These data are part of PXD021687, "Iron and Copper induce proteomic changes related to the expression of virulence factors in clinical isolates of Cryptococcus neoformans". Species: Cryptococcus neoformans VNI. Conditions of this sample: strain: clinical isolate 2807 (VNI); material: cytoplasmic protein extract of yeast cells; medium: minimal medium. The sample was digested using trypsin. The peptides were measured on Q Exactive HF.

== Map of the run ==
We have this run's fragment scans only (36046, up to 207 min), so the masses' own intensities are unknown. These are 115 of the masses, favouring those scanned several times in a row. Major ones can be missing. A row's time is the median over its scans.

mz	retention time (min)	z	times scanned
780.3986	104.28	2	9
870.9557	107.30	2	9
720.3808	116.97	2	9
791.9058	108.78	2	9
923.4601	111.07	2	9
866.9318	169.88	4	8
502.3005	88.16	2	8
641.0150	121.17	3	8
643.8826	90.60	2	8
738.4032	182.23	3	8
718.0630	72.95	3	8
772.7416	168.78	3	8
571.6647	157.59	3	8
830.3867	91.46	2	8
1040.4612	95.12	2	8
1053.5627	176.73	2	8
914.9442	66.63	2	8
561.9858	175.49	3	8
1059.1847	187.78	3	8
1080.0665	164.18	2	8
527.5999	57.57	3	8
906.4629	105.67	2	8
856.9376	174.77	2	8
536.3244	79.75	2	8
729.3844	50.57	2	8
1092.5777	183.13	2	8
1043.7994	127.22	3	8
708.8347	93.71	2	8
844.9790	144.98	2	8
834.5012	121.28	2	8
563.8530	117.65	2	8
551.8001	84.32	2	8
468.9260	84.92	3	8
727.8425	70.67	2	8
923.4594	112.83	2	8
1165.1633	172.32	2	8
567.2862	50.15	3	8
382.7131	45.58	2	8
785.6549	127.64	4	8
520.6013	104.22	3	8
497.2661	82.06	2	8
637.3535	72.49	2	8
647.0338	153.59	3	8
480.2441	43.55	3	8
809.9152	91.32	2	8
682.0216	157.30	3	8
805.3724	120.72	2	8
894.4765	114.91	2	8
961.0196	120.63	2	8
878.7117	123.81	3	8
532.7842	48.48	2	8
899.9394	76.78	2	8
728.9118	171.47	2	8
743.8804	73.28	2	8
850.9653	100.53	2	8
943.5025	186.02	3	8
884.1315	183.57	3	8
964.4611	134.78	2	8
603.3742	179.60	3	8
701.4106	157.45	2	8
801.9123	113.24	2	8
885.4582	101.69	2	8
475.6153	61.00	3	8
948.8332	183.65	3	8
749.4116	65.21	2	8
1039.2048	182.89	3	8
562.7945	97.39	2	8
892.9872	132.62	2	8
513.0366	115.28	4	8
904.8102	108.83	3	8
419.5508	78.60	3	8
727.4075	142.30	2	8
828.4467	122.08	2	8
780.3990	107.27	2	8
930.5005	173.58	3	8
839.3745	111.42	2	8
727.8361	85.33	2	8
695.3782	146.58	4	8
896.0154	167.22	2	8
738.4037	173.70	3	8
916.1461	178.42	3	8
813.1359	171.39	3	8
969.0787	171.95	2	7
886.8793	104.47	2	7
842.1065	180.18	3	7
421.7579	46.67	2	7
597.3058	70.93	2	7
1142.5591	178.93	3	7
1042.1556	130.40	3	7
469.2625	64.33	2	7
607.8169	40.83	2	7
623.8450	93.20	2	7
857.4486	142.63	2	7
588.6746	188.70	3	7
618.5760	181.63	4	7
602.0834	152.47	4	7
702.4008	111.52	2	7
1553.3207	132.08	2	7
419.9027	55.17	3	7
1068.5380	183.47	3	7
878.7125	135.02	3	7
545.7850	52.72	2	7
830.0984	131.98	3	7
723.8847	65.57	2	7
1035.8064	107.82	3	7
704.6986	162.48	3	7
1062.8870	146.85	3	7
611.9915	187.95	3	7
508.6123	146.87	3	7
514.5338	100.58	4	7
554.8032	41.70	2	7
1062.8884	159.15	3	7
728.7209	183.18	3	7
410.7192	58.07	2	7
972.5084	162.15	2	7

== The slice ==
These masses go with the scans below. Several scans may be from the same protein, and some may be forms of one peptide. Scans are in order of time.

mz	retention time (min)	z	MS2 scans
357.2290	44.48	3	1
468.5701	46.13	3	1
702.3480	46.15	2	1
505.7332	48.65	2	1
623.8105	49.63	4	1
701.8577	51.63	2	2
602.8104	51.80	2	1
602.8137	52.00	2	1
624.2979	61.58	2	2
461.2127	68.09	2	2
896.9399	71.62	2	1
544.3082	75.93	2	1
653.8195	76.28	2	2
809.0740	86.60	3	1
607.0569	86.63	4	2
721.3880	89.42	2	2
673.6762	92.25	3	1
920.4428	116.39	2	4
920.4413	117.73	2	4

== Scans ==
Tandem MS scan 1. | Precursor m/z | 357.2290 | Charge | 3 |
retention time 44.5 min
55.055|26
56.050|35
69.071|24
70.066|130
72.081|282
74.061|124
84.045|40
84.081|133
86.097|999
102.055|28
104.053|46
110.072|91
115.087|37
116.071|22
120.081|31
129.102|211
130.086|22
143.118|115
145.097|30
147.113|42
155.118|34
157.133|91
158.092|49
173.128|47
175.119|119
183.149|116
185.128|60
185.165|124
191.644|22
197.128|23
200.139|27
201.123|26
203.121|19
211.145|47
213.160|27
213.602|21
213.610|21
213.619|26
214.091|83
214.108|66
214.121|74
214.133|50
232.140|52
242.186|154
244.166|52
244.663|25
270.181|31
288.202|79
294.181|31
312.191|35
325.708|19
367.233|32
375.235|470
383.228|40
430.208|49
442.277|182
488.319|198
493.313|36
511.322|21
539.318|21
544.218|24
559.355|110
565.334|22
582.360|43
Call: AKPITALSIR
Certainty: almost certain
Lower-ranked matches: none found
Peaks accounted for:
m/z 70.066: immonium P
m/z 74.061: immonium T
m/z 84.081: immonium K-NH3
m/z 86.097: immonium L/I
m/z 157.133: internal-AL-CO
m/z 158.092: y1-NH3
m/z 173.128: internal-LS-CO
m/z 175.119: y1
m/z 183.149: internal-PI-CO
m/z 185.128: internal-AL
m/z 197.128: b4-NH3++
m/z 200.139: b2
m/z 201.123: internal-LS
m/z 211.145: internal-PI
m/z 244.663: y4++
m/z 288.202: y2
m/z 294.181: internal-PIT-H2O
m/z 312.191: internal-PIT
m/z 375.235: y3
m/z 383.228: b8-NH3++
m/z 488.319: y4
m/z 493.313: b5-H2O
m/z 511.322: b5
m/z 559.355: y5
m/z 565.334: b6-NH3
m/z 582.360: b6

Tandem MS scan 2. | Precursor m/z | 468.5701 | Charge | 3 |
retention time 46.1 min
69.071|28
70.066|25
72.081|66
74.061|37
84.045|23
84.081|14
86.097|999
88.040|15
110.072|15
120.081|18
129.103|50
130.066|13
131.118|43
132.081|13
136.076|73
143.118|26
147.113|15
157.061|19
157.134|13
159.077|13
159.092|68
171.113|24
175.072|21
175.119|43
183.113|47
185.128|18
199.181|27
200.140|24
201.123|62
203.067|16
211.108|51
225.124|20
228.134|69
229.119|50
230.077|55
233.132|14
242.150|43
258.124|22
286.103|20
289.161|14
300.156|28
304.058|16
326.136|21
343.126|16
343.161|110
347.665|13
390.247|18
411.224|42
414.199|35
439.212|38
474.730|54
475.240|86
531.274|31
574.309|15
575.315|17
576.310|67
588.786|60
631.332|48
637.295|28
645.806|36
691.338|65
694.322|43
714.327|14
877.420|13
Call: INDLAWDGESKR
Certainty: almost certain
Lower-ranked matches: none found
Peaks accounted for:
m/z 84.045: immonium E-H2O
m/z 84.081: immonium K-NH3
m/z 86.097: immonium L/I
m/z 88.040: immonium D
m/z 157.134: internal-LA-CO
m/z 159.092: immonium W
m/z 175.119: y1
m/z 185.128: internal-LA
m/z 200.140: a2
m/z 201.123: internal-DL-CO
m/z 211.108: b2-NH3
m/z 228.134: b2
m/z 229.119: internal-DL
m/z 230.077: internal-ND
m/z 258.124: internal-AW
m/z 300.156: internal-DLA
m/z 326.136: b3-NH3
m/z 343.161: b3
m/z 390.247: y3
m/z 414.199: internal-NDLA
m/z 439.212: y7++
m/z 474.730: y8++
m/z 531.274: y9++
m/z 576.310: y5
m/z 588.786: y10++
m/z 637.295: y11-NH3++
m/z 645.806: y11++
m/z 691.338: y6
m/z 877.420: y7

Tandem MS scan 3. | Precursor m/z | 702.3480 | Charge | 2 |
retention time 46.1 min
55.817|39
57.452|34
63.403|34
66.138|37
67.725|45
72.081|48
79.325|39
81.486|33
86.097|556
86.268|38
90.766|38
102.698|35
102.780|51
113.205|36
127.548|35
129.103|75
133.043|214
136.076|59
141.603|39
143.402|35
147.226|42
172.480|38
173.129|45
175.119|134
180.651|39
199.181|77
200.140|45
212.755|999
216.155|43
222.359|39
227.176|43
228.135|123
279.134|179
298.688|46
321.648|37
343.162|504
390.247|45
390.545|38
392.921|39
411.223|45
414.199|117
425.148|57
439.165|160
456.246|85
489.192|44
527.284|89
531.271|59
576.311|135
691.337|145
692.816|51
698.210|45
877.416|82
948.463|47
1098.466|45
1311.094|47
The same neutral mass as scan 2, at another charge and at about the same time. Shared peaks include that scan's b2, b3, y1, y3, y5, y6, y7 and y9++.
Call: INDLAWDGESKR
Certainty: almost certain
Lower-ranked matches: none found
Peaks accounted for:
m/z 86.097: immonium L/I
m/z 175.119: y1
m/z 200.140: a2
m/z 228.135: b2
m/z 343.162: b3
m/z 390.247: y3
m/z 414.199: internal-NDLA
m/z 456.246: b4
m/z 527.284: b5
m/z 531.271: y9++
m/z 576.311: y5
m/z 691.337: y6
m/z 877.416: y7
m/z 948.463: y8

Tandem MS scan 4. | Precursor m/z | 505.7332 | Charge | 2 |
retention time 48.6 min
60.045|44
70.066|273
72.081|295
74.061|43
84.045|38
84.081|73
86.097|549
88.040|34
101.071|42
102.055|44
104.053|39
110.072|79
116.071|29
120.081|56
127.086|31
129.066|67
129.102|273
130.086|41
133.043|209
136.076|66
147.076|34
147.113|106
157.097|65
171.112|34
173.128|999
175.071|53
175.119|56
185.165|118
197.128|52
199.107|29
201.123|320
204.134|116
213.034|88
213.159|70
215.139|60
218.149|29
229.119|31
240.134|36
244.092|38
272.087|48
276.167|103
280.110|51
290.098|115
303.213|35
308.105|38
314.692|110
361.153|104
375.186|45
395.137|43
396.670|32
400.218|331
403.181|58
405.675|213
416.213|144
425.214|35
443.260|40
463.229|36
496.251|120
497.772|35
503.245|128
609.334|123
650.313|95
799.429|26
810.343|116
Call: SIC[+57.0215]FSPDGK
Certainty: almost certain
Lower-ranked matches: none found
Peaks accounted for:
m/z 60.045: a1
m/z 70.066: immonium P
m/z 84.081: immonium K-NH3
m/z 86.097: immonium L/I
m/z 88.040: immonium D
m/z 120.081: immonium F
m/z 129.102: y1-H2O
m/z 130.086: y1-NH3
m/z 133.043: immonium C(cam)
m/z 147.113: y1
m/z 173.128: a2
m/z 201.123: b2
m/z 204.134: y2
m/z 280.110: internal-C[+57.0215]F-CO
m/z 308.105: internal-C[+57.0215]F
m/z 361.153: b3
m/z 395.137: internal-C[+57.0215]FS
m/z 396.670: y7-H2O++
m/z 405.675: y7++
m/z 416.213: y4
m/z 503.245: y5
m/z 650.313: y6
m/z 810.343: y7
Likely interfering peptide: SSDIIASYR, charge 2, m/z 506.26; its peaks: b2 175.071, y1 175.119, b3 290.098, b4 403.181, y3 425.214, y4 496.251, y5 609.334

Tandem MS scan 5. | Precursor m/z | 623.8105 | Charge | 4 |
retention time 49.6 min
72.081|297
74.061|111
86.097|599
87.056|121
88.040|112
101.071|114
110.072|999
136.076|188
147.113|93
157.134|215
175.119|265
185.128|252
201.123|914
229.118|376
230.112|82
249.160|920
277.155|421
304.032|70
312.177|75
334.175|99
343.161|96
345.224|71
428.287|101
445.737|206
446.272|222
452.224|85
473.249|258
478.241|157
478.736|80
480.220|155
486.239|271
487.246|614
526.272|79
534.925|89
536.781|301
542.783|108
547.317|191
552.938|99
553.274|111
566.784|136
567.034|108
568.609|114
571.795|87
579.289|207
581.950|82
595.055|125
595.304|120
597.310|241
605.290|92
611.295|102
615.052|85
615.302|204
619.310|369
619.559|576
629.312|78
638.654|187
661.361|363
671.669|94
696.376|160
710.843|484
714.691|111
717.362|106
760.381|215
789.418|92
Call: DLNHVGLSHVYTEHTQNTTVAR
Certainty: almost certain
Lower-ranked matches: none found
Peaks accounted for:
m/z 72.081: immonium V
m/z 74.061: immonium T
m/z 86.097: immonium L/I
m/z 87.056: immonium N
m/z 88.040: a1
m/z 101.071: immonium Q
m/z 110.072: immonium H
m/z 136.076: immonium Y
m/z 175.119: y1
m/z 201.123: a2
m/z 229.118: b2
m/z 230.112: internal-TQ
m/z 343.161: b3
m/z 345.224: y3
m/z 445.737: y8++
m/z 446.272: y4
m/z 452.224: a4
m/z 478.241: b9-H2O++
m/z 478.736: b9-NH3++
m/z 480.220: b4
m/z 487.246: b9++
m/z 534.925: b14+++
m/z 536.781: b10++
m/z 547.317: y5
m/z 552.938: y14+++
m/z 553.274: y14+++ isotope
m/z 566.784: y20++++
m/z 567.034: y20++++ isotope
m/z 568.609: b15+++
m/z 579.289: b5
m/z 581.950: y15+++
m/z 595.055: y21++++
m/z 595.304: y21++++ isotope
m/z 611.295: b16+++
m/z 619.310: p-H2O++++
m/z 619.559: p-NH3++++
m/z 629.312: y11++
m/z 638.654: y17+++
m/z 661.361: y6
m/z 671.669: y18+++
m/z 710.843: y12++
m/z 717.362: y19+++
m/z 760.381: y13++
m/z 789.418: y7

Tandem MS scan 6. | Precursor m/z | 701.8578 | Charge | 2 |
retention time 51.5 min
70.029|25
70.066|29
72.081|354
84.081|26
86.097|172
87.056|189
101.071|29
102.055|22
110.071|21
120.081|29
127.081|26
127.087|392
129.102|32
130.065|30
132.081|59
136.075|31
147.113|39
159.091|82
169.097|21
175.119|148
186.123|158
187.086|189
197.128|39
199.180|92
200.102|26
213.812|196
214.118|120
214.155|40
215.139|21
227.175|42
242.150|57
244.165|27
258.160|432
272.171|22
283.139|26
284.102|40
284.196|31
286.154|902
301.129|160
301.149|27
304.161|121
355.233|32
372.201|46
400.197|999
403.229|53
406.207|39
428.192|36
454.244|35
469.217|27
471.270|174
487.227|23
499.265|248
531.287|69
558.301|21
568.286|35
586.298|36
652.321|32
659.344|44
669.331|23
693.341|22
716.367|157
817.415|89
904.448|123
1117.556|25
Call: VWNVSTGQQVER
Certainty: almost certain
Lower-ranked matches: none found
Peaks accounted for:
m/z 72.081: immonium V
m/z 87.056: immonium N
m/z 101.071: immonium Q
m/z 102.055: immonium E
m/z 159.091: immonium W
m/z 175.119: y1
m/z 186.123: internal-NV-CO
m/z 214.118: internal-NV
m/z 258.160: a2
m/z 283.139: internal-NVS-H2O
m/z 286.154: b2
m/z 301.129: internal-WN
m/z 301.149: internal-NVS
m/z 304.161: y2
m/z 372.201: a3
m/z 400.197: b3
m/z 403.229: y3
m/z 471.270: a4
m/z 487.227: internal-WNVS
m/z 499.265: b4
m/z 531.287: y4
m/z 558.301: a5
m/z 568.286: b5-H2O
m/z 586.298: b5
m/z 652.321: y11++
m/z 659.344: y5
m/z 669.331: b6-H2O
m/z 693.341: p-NH3++
m/z 716.367: y6
m/z 817.415: y7
m/z 904.448: y8
m/z 1117.556: y10

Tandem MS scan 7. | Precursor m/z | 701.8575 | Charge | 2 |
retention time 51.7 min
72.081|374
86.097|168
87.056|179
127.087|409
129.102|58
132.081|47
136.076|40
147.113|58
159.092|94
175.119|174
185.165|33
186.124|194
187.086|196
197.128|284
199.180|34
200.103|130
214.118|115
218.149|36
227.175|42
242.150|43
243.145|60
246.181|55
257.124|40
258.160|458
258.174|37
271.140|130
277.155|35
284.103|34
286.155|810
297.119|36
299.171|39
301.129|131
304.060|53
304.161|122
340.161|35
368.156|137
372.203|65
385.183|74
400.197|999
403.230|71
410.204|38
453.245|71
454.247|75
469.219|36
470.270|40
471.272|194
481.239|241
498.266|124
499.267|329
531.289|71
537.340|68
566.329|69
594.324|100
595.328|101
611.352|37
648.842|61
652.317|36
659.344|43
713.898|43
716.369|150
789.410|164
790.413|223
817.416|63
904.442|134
The same precursor as scan 6 and at about the same time. The peaks in common include scan 6's y2, y3, y4, y5, y6, y7, y8 and y11++.
Call: VWNVSTGQQVER
Certainty: almost certain
Lower-ranked matches: none found
Peaks accounted for:
m/z 72.081: immonium V
m/z 87.056: immonium N
m/z 159.092: immonium W
m/z 175.119: y1
m/z 186.124: internal-NV-CO
m/z 214.118: internal-NV
m/z 257.124: internal-QQ
m/z 258.160: a2
m/z 286.155: b2
m/z 301.129: internal-WN
m/z 304.161: y2
m/z 372.203: a3
m/z 400.197: b3
m/z 403.230: y3
m/z 471.272: a4
m/z 499.267: b4
m/z 531.289: y4
m/z 652.317: y11++
m/z 659.344: y5
m/z 716.369: y6
m/z 817.416: y7
m/z 904.442: y8

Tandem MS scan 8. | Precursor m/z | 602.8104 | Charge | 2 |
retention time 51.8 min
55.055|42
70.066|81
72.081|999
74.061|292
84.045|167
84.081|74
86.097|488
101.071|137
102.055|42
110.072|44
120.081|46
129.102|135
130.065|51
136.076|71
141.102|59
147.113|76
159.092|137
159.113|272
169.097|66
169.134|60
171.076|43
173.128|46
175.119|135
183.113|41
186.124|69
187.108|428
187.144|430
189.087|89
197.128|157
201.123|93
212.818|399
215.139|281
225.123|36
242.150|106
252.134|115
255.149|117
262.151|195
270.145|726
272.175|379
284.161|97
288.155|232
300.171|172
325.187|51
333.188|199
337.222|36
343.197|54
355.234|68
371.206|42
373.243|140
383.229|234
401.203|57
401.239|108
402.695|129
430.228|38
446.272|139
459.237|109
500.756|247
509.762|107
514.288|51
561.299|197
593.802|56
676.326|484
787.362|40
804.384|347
Call: VSTLQDDLASR
Certainty: almost certain
Lower-ranked matches: none found
Peaks accounted for:
m/z 72.081: immonium V
m/z 74.061: immonium T
m/z 84.045: immonium Q-NH3
m/z 86.097: immonium L/I
m/z 101.071: immonium Q
m/z 159.113: a2
m/z 169.097: b2-H2O
m/z 171.076: internal-ST-H2O
m/z 175.119: y1
m/z 187.108: b2
m/z 187.144: internal-TL-CO
m/z 189.087: internal-ST
m/z 197.128: internal-TL-H2O
m/z 215.139: internal-TL
m/z 242.150: internal-LQ
m/z 262.151: y2
m/z 270.145: b3-H2O
m/z 288.155: b3
m/z 325.187: internal-TLQ-H2O
m/z 333.188: y3
m/z 343.197: internal-TLQ
m/z 373.243: a4
m/z 383.229: b4-H2O
m/z 401.239: b4
m/z 402.695: y7++
m/z 430.228: internal-STLQ
m/z 446.272: y4
m/z 459.237: y8++
m/z 500.756: y9-H2O++
m/z 509.762: y9++
m/z 561.299: y5
m/z 593.802: p-H2O++
m/z 676.326: y6
m/z 787.362: y7-NH3
m/z 804.384: y7

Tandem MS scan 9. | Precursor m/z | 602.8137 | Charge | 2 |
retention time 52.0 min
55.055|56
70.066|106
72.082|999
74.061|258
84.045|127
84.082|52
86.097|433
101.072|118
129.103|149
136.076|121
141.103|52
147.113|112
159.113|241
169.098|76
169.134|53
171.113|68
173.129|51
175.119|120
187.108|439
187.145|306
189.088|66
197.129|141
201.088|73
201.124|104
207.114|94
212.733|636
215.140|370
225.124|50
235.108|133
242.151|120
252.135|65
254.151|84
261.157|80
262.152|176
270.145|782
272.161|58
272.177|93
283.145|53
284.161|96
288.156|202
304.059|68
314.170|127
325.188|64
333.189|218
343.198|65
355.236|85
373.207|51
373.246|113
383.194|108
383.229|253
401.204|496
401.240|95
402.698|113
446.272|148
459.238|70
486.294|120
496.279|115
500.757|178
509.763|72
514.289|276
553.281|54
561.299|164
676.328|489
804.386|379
Same precursor as scan 8 and at about the same time. Shared peaks include that scan's y3, y4, y5, y6, y7, y7++, y8++ and y9++.
Call: VSTLQDDLASR
Certainty: almost certain
Lower-ranked matches: none found
Peaks accounted for:
m/z 72.082: immonium V
m/z 74.061: immonium T
m/z 84.045: immonium Q-NH3
m/z 86.097: immonium L/I
m/z 101.072: immonium Q
m/z 159.113: a2
m/z 169.098: b2-H2O
m/z 175.119: y1
m/z 187.108: b2
m/z 187.145: internal-TL-CO
m/z 189.088: internal-ST
m/z 197.129: internal-TL-H2O
m/z 215.140: internal-TL
m/z 242.151: internal-LQ
m/z 254.151: internal-LAS-H2O
m/z 262.152: y2
m/z 270.145: b3-H2O
m/z 272.161: internal-LAS
m/z 288.156: b3
m/z 325.188: internal-TLQ-H2O
m/z 333.189: y3
m/z 343.198: internal-TLQ
m/z 373.246: a4
m/z 383.229: b4-H2O
m/z 401.240: b4
m/z 402.698: y7++
m/z 446.272: y4
m/z 459.238: y8++
m/z 500.757: y9-H2O++
m/z 509.763: y9++
m/z 553.281: y10++
m/z 561.299: y5
m/z 676.328: y6
m/z 804.386: y7

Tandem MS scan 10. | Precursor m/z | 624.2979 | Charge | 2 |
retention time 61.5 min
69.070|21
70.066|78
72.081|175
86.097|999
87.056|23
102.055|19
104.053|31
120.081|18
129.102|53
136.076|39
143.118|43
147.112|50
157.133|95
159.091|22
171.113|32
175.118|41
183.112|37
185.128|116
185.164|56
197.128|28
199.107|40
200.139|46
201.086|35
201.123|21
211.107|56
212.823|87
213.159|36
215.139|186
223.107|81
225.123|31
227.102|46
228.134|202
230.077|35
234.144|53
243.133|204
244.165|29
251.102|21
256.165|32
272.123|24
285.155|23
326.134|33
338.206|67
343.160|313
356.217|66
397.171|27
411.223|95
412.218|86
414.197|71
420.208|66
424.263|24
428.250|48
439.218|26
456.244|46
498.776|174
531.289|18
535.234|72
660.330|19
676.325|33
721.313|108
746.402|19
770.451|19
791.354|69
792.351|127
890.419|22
Compared with scan 3, this peptide measures about 156.10 Da lighter. Shared peaks include that scan's b2, b3 and b4. Shifted by that mass: that scan's y3 to 234.144 (y2 here), y5 to 420.208 (y4 here), y6 to 535.234 (y5 here), y7 to 721.313 (y6 here), y8 to 792.351 (y7 here).
Call: INDLAWDGESK
Certainty: almost certain
Lower-ranked matches: none found
Peaks accounted for:
m/z 86.097: immonium L/I
m/z 87.056: immonium N
m/z 102.055: immonium E
m/z 129.102: y1-H2O
m/z 147.112: y1
m/z 157.133: internal-LA-CO
m/z 159.091: immonium W
m/z 185.128: internal-LA
m/z 200.139: a2
m/z 211.107: b2-NH3
m/z 228.134: b2
m/z 230.077: internal-ND
m/z 234.144: y2
m/z 326.134: b3-NH3
m/z 343.160: b3
m/z 414.197: internal-NDLA
m/z 420.208: y4
m/z 428.250: a4
m/z 439.218: b4-NH3
m/z 456.244: b4
m/z 535.234: y5
m/z 721.313: y6
m/z 792.351: y7

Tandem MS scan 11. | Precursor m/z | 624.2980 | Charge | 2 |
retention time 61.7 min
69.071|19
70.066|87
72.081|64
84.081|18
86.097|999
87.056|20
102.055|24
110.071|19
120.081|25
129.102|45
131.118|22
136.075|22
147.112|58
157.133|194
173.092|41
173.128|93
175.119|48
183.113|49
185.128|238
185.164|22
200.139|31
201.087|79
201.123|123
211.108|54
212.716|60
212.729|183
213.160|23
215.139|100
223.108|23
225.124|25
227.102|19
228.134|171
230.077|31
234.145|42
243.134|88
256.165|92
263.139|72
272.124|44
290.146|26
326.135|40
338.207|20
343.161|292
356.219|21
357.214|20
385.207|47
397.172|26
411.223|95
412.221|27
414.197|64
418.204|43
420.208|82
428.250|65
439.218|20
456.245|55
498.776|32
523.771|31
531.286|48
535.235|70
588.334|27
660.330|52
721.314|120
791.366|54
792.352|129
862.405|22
Same precursor as scan 10 and at about the same time. Recurring here: scan 10's b3, b4, y1, y2, y4, y5, y6 and y7.
Call: INDLAWDGESK
Certainty: almost certain
Lower-ranked matches: none found
Peaks accounted for:
m/z 84.081: immonium K-NH3
m/z 86.097: immonium L/I
m/z 87.056: immonium N
m/z 102.055: immonium E
m/z 129.102: y1-H2O
m/z 147.112: y1
m/z 157.133: internal-LA-CO
m/z 185.128: internal-LA
m/z 200.139: a2
m/z 211.108: b2-NH3
m/z 228.134: b2
m/z 230.077: internal-ND
m/z 234.145: y2
m/z 326.135: b3-NH3
m/z 343.161: b3
m/z 414.197: internal-NDLA
m/z 420.208: y4
m/z 428.250: a4
m/z 439.218: b4-NH3
m/z 456.245: b4
m/z 535.235: y5
m/z 721.314: y6
m/z 792.352: y7

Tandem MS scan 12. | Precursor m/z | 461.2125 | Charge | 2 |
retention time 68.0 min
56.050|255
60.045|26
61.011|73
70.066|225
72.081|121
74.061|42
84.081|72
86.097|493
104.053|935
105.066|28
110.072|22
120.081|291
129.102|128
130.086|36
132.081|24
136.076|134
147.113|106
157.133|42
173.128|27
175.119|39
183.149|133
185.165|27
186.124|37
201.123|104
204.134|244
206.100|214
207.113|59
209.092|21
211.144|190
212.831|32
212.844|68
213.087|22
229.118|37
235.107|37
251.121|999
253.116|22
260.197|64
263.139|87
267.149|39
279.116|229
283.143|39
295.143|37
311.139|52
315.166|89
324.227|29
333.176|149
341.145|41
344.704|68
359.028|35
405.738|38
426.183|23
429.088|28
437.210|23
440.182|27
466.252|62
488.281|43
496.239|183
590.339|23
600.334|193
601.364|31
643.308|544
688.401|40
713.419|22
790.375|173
Call: MFFYEGK
Certainty: almost certain
Lower-ranked matches: none found
Peaks accounted for:
m/z 84.081: immonium K-NH3
m/z 104.053: immonium M
m/z 120.081: immonium F
m/z 129.102: y1-H2O
m/z 130.086: y1-NH3
m/z 136.076: immonium Y
m/z 147.113: y1
m/z 186.124: y2-H2O
m/z 204.134: y2
m/z 251.121: a2
m/z 267.149: internal-FF-CO
m/z 279.116: b2
m/z 283.143: internal-FY-CO
m/z 295.143: internal-FF
m/z 311.139: internal-FY
m/z 315.166: y3-H2O
m/z 333.176: y3
m/z 426.183: b3
m/z 440.182: internal-FYE
m/z 496.239: y4
m/z 643.308: y5
m/z 790.375: y6

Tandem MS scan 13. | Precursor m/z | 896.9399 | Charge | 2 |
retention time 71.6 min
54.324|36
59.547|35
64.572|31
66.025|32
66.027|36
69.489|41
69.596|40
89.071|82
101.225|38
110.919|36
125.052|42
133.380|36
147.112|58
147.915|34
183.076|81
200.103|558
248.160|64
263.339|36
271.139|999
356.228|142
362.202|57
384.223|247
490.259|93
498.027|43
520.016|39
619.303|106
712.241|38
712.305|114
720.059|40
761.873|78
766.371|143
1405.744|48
Call: AQALDSSSRTGSESPATK
Certainty: highly likely
Lower-ranked matches: none found
Peaks accounted for:
m/z 147.112: y1
m/z 183.076: b2-NH3
m/z 200.103: b2
m/z 248.160: y2
m/z 271.139: b3
m/z 356.228: a4
m/z 384.223: b4
m/z 761.873: y15++

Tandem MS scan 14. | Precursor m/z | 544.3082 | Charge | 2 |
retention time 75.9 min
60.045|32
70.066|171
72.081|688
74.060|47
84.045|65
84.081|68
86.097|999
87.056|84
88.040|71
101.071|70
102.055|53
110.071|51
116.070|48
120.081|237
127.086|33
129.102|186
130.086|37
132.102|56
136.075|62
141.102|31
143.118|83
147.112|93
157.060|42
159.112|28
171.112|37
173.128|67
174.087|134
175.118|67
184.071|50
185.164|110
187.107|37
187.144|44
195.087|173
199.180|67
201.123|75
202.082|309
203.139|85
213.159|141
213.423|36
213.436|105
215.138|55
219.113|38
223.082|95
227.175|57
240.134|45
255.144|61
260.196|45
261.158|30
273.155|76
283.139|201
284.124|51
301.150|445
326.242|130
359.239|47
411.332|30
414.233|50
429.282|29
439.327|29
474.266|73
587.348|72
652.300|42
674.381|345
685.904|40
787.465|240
Call: NSVISIDLAR
Certainty: almost certain
Lower-ranked matches: none found
Peaks accounted for:
m/z 60.045: immonium S
m/z 72.081: immonium V
m/z 86.097: immonium L/I
m/z 87.056: a1
m/z 88.040: immonium D
m/z 159.112: internal-SV-CO
m/z 173.128: internal-IS-CO
m/z 174.087: a2
m/z 175.118: y1
m/z 184.071: b2-H2O
m/z 185.164: internal-VI-CO
m/z 187.107: internal-SV
m/z 201.123: internal-IS
m/z 202.082: b2
m/z 213.159: internal-VI
m/z 273.155: a3
m/z 283.139: b3-H2O
m/z 284.124: b3-NH3
m/z 301.150: b3
m/z 359.239: y3
m/z 414.233: b4
m/z 474.266: y4
m/z 587.348: y5
m/z 674.381: y6
m/z 787.465: y7

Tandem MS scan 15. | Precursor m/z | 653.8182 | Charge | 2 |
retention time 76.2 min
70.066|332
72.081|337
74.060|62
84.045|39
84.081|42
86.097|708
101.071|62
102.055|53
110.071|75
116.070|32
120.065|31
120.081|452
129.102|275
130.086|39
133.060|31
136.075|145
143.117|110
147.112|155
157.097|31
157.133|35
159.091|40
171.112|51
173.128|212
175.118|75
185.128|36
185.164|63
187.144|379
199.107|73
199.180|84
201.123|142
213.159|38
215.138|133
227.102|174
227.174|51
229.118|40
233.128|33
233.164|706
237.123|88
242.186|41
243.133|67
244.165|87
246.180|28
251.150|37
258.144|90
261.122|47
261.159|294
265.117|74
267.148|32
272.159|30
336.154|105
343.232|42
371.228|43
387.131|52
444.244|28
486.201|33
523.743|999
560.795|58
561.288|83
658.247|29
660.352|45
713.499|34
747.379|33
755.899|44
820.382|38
Call: no peptide assigned

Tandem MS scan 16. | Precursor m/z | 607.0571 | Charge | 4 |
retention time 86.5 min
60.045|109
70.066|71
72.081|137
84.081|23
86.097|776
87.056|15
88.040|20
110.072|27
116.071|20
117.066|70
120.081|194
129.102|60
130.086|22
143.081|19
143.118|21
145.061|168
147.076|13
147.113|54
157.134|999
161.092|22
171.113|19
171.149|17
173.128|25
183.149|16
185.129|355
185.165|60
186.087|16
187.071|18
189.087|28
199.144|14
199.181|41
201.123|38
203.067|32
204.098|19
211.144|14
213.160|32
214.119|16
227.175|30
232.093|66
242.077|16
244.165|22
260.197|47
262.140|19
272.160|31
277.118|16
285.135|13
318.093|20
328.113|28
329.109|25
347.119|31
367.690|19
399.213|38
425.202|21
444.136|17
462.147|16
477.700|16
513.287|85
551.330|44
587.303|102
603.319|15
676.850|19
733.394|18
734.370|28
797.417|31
Call: AISGSDDNSLIFHTAVPFKYDK
Certainty: highly likely
Lower-ranked matches: none found
Peaks accounted for:
m/z 60.045: immonium S
m/z 70.066: immonium P
m/z 72.081: immonium V
m/z 84.081: immonium K-NH3
m/z 86.097: immonium L/I
m/z 87.056: immonium N
m/z 88.040: immonium D
m/z 110.072: immonium H
m/z 117.066: internal-SG-CO
m/z 120.081: immonium F
m/z 129.102: y1-H2O
m/z 130.086: y1-NH3
m/z 143.118: internal-AV-CO
m/z 145.061: internal-SG
m/z 147.113: y1
m/z 157.134: a2
m/z 171.113: internal-AV
m/z 173.128: internal-IS-CO
m/z 185.129: b2
m/z 199.181: internal-LI-CO
m/z 201.123: internal-IS
m/z 203.067: internal-SD
m/z 204.098: y3-H2O++
m/z 227.175: internal-LI
m/z 232.093: internal-SGS
m/z 244.165: a3
m/z 262.140: y2
m/z 272.160: b3
m/z 285.135: internal-FH
m/z 318.093: internal-SDD
m/z 347.119: internal-SGSD
m/z 399.213: y6++
m/z 425.202: y3
m/z 603.319: y10++
m/z 676.850: y11++
m/z 733.394: y12++
m/z 797.417: y6

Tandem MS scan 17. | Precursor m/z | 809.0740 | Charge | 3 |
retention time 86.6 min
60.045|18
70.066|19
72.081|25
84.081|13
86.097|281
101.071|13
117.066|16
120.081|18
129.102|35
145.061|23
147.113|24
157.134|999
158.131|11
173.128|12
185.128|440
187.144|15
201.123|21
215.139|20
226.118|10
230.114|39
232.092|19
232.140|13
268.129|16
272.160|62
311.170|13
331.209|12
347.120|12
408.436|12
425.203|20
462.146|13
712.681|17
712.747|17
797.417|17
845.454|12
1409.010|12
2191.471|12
Same neutral mass as scan 16, in a different charge state and at about the same time. Recurring here: scan 16's b2, b3, y1, y3 and y6.
Call: AISGSDDNSLIFHTAVPFKYDK
Certainty: about even
Lower-ranked matches: none found
Peaks accounted for:
m/z 60.045: immonium S
m/z 70.066: immonium P
m/z 72.081: immonium V
m/z 84.081: immonium K-NH3
m/z 86.097: immonium L/I
m/z 117.066: internal-SG-CO
m/z 120.081: immonium F
m/z 129.102: y1-H2O
m/z 145.061: internal-SG
m/z 147.113: y1
m/z 157.134: a2
m/z 173.128: internal-IS-CO
m/z 185.128: b2
m/z 201.123: internal-IS
m/z 232.092: internal-SGS
m/z 272.160: b3
m/z 311.170: b4-H2O
m/z 347.120: internal-SGSD
m/z 425.203: y3
m/z 797.417: y6

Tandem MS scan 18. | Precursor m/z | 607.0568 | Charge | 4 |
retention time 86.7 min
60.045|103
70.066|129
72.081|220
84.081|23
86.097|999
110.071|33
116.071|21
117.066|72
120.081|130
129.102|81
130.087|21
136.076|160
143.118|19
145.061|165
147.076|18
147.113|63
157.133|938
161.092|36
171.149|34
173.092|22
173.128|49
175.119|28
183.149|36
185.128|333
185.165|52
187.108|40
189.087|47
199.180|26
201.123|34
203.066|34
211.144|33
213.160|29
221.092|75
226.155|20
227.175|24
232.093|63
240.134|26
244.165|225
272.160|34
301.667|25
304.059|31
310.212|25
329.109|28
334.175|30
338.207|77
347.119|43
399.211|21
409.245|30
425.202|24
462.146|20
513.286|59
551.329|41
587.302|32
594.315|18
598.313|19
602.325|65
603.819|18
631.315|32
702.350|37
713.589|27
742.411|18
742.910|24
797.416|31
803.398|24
The same precursor as scan 16 and at about the same time. Shared peaks include scan 16's b2, b3, y1, y3, y6 and y6++.
Call: AISGSDDNSLIFHTAVPFKYDK
Certainty: about even
Lower-ranked matches: none found
Peaks accounted for:
m/z 60.045: immonium S
m/z 70.066: immonium P
m/z 72.081: immonium V
m/z 84.081: immonium K-NH3
m/z 86.097: immonium L/I
m/z 110.071: immonium H
m/z 117.066: internal-SG-CO
m/z 120.081: immonium F
m/z 129.102: y1-H2O
m/z 130.087: y1-NH3
m/z 136.076: immonium Y
m/z 145.061: internal-SG
m/z 147.113: y1
m/z 157.133: a2
m/z 173.092: internal-TA
m/z 173.128: internal-IS-CO
m/z 185.128: b2
m/z 199.180: internal-LI-CO
m/z 201.123: internal-IS
m/z 203.066: internal-SD
m/z 227.175: internal-LI
m/z 232.093: internal-SGS
m/z 244.165: a3
m/z 272.160: b3
m/z 347.119: internal-SGSD
m/z 399.211: y6++
m/z 425.202: y3
m/z 594.315: y10-H2O++
m/z 797.416: y6

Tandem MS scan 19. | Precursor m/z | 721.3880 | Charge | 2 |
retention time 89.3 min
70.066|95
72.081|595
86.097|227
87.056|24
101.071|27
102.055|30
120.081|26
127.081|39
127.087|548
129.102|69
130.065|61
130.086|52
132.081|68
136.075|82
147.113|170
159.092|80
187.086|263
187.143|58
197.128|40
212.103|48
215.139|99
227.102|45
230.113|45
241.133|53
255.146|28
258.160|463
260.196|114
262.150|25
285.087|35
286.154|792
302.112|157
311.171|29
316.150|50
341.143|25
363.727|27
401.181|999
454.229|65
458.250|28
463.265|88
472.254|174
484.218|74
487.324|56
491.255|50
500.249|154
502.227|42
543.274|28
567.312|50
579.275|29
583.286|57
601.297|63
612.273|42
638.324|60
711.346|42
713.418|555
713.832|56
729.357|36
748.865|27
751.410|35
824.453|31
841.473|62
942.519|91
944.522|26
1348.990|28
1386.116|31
Call: VWDVTQPENIIK
Certainty: almost certain
Lower-ranked matches: none found
Peaks accounted for:
m/z 70.066: immonium P
m/z 72.081: immonium V
m/z 86.097: immonium L/I
m/z 87.056: immonium N
m/z 101.071: immonium Q
m/z 102.055: immonium E
m/z 129.102: y1-H2O
m/z 130.086: y1-NH3
m/z 147.113: y1
m/z 159.092: immonium W
m/z 212.103: internal-TQ-H2O
m/z 227.102: internal-PE
m/z 230.113: internal-TQ
m/z 258.160: a2
m/z 260.196: y2
m/z 286.154: b2
m/z 302.112: internal-WD
m/z 316.150: internal-DVT
m/z 341.143: internal-PEN
m/z 401.181: b3
m/z 454.229: internal-PENI
m/z 472.254: a4
m/z 487.324: y4
m/z 500.249: b4
m/z 502.227: internal-WDVT
m/z 567.312: internal-PENII
m/z 583.286: b5-H2O
m/z 601.297: b5
m/z 711.346: b6-H2O
m/z 713.418: y6
m/z 729.357: b6
m/z 824.453: y7-NH3
m/z 841.473: y7
m/z 942.519: y8
Likely interfering peptide: LTYNSLLFTQSR, charge 2, m/z 721.89; its peaks: b2 215.139, y2 262.150, y4 491.255, b5 579.275, y5 638.324, y6 751.410

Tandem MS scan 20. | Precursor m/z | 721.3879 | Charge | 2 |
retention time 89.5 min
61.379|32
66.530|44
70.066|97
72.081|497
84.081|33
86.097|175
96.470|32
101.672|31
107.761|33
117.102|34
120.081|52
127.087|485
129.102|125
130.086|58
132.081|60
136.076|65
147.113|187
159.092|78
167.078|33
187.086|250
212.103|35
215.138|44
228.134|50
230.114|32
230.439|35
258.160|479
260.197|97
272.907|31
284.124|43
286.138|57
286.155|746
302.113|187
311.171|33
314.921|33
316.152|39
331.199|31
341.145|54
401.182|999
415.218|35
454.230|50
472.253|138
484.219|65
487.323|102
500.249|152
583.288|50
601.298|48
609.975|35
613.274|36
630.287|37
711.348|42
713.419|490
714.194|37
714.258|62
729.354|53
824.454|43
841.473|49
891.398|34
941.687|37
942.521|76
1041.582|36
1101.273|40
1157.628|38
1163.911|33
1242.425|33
Same precursor as scan 19 and at about the same time. Recurring here: that scan's b5, b6, y1, y2, y4, y6, y7 and y8.
Call: VWDVTQPENIIK
Certainty: almost certain
Lower-ranked matches: none found
Peaks accounted for:
m/z 70.066: immonium P
m/z 72.081: immonium V
m/z 84.081: immonium K-NH3
m/z 86.097: immonium L/I
m/z 129.102: y1-H2O
m/z 130.086: y1-NH3
m/z 147.113: y1
m/z 159.092: immonium W
m/z 212.103: internal-TQ-H2O
m/z 228.134: internal-NI
m/z 230.114: internal-TQ
m/z 258.160: a2
m/z 260.197: y2
m/z 286.155: b2
m/z 302.113: internal-WD
m/z 316.152: internal-DVT
m/z 341.145: internal-PEN
m/z 401.182: b3
m/z 454.230: internal-PENI
m/z 472.253: a4
m/z 487.323: y4
m/z 500.249: b4
m/z 583.288: b5-H2O
m/z 601.298: b5
m/z 711.348: b6-H2O
m/z 713.419: y6
m/z 729.354: b6
m/z 824.454: y7-NH3
m/z 841.473: y7
m/z 942.521: y8

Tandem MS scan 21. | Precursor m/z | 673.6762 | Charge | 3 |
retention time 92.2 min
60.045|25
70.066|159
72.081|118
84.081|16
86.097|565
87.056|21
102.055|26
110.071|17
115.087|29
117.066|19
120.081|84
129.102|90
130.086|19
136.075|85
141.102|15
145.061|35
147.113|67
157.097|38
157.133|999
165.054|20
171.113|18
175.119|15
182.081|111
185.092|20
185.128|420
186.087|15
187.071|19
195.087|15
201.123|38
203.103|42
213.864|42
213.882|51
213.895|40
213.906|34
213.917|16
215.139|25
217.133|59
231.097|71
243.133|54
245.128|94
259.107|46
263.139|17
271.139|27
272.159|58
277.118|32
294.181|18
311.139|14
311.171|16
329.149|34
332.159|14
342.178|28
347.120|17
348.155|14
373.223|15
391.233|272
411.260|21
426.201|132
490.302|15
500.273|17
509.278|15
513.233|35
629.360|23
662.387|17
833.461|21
Compared with scan 16, this peptide measures about 406.19 Da lighter. The peaks in common include that scan's b2, b3 and y1. Moved by the same mass: that scan's y6 to 391.233 (y3 here).
Call: AISGSDDNSLIFHTAVPFK
Certainty: highly likely
Lower-ranked matches: none found
Peaks accounted for:
m/z 60.045: immonium S
m/z 70.066: immonium P
m/z 72.081: immonium V
m/z 84.081: immonium K-NH3
m/z 86.097: immonium L/I
m/z 87.056: immonium N
m/z 110.071: immonium H
m/z 117.066: internal-SG-CO
m/z 120.081: immonium F
m/z 129.102: y1-H2O
m/z 130.086: y1-NH3
m/z 145.061: internal-SG
m/z 147.113: y1
m/z 157.133: a2
m/z 171.113: internal-AV
m/z 185.128: b2
m/z 201.123: internal-IS
m/z 217.133: internal-PF-CO
m/z 245.128: internal-PF
m/z 272.159: b3
m/z 294.181: y2
m/z 311.171: b4-H2O
m/z 347.120: internal-SGSD
m/z 373.223: y3-H2O
m/z 391.233: y3
m/z 490.302: y4
m/z 513.233: b6-H2O
m/z 662.387: y6

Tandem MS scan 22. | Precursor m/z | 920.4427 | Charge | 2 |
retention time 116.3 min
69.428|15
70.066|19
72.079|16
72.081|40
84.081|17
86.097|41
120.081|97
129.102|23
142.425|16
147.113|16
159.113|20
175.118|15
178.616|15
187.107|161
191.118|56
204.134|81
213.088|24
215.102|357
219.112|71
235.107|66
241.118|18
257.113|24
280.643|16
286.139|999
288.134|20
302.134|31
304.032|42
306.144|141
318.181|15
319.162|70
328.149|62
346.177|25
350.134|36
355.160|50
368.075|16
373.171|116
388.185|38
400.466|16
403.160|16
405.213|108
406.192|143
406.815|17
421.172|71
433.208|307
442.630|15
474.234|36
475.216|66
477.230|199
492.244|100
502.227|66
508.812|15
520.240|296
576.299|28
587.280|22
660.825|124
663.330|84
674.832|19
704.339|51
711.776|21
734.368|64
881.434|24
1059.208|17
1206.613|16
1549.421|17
Call: DVAFSPDGGLFASVASDGK
Certainty: almost certain
Lower-ranked matches: none found
Peaks accounted for:
m/z 70.066: immonium P
m/z 72.081: immonium V
m/z 84.081: immonium K-NH3
m/z 86.097: immonium L/I
m/z 120.081: immonium F
m/z 129.102: y1-H2O
m/z 147.113: y1
m/z 187.107: a2
m/z 191.118: internal-AF-CO
m/z 204.134: y2
m/z 213.088: internal-PD
m/z 215.102: b2
m/z 219.112: internal-AF
m/z 235.107: internal-FS
m/z 286.139: b3
m/z 288.134: internal-AFS-H2O
m/z 302.134: y3-NH3
m/z 306.144: internal-AFS
m/z 318.181: internal-VAF
m/z 319.162: y3
m/z 373.171: internal-VASD
m/z 388.185: y4-H2O
m/z 405.213: a4
m/z 406.192: y4
m/z 433.208: b4
m/z 477.230: y5
m/z 492.244: a5
m/z 502.227: b5-H2O
m/z 520.240: b5
m/z 576.299: y6
m/z 587.280: internal-PDGGLF
m/z 660.825: y14++
m/z 663.330: y7
m/z 704.339: y15++
m/z 734.368: y8
m/z 881.434: y9

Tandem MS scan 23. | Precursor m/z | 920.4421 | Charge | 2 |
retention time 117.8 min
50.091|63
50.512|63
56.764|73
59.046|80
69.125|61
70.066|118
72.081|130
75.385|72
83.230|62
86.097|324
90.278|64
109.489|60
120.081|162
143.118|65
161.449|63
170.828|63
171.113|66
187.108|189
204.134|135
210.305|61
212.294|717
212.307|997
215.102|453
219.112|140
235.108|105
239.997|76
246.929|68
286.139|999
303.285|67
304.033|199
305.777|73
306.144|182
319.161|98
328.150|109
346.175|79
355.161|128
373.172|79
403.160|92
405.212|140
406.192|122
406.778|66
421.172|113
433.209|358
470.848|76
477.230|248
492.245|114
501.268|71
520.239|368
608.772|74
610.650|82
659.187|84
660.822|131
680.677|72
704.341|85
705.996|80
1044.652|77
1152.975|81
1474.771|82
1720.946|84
The same precursor as scan 22, but 2 min later. Shared peaks include scan 22's b4, b5, y2, y3, y4, y5, y14++ and y15++.
Call: DVAFSPDGGLFASVASDGK
Certainty: highly likely
Lower-ranked matches: none found
Peaks accounted for:
m/z 70.066: immonium P
m/z 72.081: immonium V
m/z 86.097: immonium L/I
m/z 120.081: immonium F
m/z 143.118: internal-VA-CO
m/z 171.113: internal-VA
m/z 187.108: a2
m/z 204.134: y2
m/z 215.102: b2
m/z 219.112: internal-AF
m/z 235.108: internal-FS
m/z 286.139: b3
m/z 306.144: internal-AFS
m/z 319.161: y3
m/z 373.172: internal-VASD
m/z 405.212: a4
m/z 406.192: y4
m/z 433.209: b4
m/z 477.230: y5
m/z 492.245: a5
m/z 520.239: b5
m/z 660.822: y14++
m/z 704.341: y15++

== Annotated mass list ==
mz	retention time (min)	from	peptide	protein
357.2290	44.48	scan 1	AKPITALSIR	WD-repeat protein (J9VTG9)
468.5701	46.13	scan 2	INDLAWDGESKR	WD-repeat protein (J9VTG9)
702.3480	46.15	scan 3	INDLAWDGESKR	WD-repeat protein (J9VTG9)
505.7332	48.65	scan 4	SIC[+57.0215]FSPDGK	Glucose repression regulatory protein TUP1 (J9VMF9)
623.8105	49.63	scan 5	DLNHVGLSHVYTEHTQNTTVAR	WD-repeat protein (J9VTG9)
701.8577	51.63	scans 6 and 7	VWNVSTGQQVER	Glucose repression regulatory protein TUP1 (J9VMF9)
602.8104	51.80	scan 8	VSTLQDDLASR	Glucose repression regulatory protein TUP1 (J9VMF9)
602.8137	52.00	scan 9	VSTLQDDLASR	Glucose repression regulatory protein TUP1 (J9VMF9)
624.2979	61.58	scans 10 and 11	INDLAWDGESK	WD-repeat protein (J9VTG9)
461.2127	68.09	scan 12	MFFYEGK	WD-repeat protein (J9VTG9)
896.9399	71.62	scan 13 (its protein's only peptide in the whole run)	AQALDSSSRTGSESPATK	Microtubule Associated protein (J9VQP8) (rests on one peptide)
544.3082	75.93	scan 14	NSVISIDLAR	Glucose repression regulatory protein TUP1 (J9VMF9)
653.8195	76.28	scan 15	unlabelled	-
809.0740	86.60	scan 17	AISGSDDNSLIFHTAVPFKYDK (uncertain)	WD-repeat protein (J9VTG9), if the peptide is right
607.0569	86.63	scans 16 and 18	AISGSDDNSLIFHTAVPFKYDK	WD-repeat protein (J9VTG9)
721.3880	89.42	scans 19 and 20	VWDVTQPENIIK	WD-repeat protein (J9VTG9)
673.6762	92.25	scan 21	AISGSDDNSLIFHTAVPFK	WD-repeat protein (J9VTG9)
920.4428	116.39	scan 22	DVAFSPDGGLFASVASDGK	WD-repeat protein (J9VTG9)
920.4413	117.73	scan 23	DVAFSPDGGLFASVASDGK	WD-repeat protein (J9VTG9)

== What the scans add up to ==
- Scans 1, 2, 3, 5, 10, 11, 12, 16, 19, 20, 21, 22 and 23: 9 peptides of WD-repeat protein (CNAG_01547, J9VTG9). These scans cover residues 44-65, 84-95, 105-116, 146-155, 162-183 and 194-219 of its 606 residues. Scans 17 and 18 may belong here too.
- Scans 4, 6, 7, 8, 9 and 14: 4 peptides of Glucose repression regulatory protein TUP1 (CNAG_02153, J9VMF9). These scans cover residues 277-287, 295-303, 410-421 and 529-538 of its 564 residues.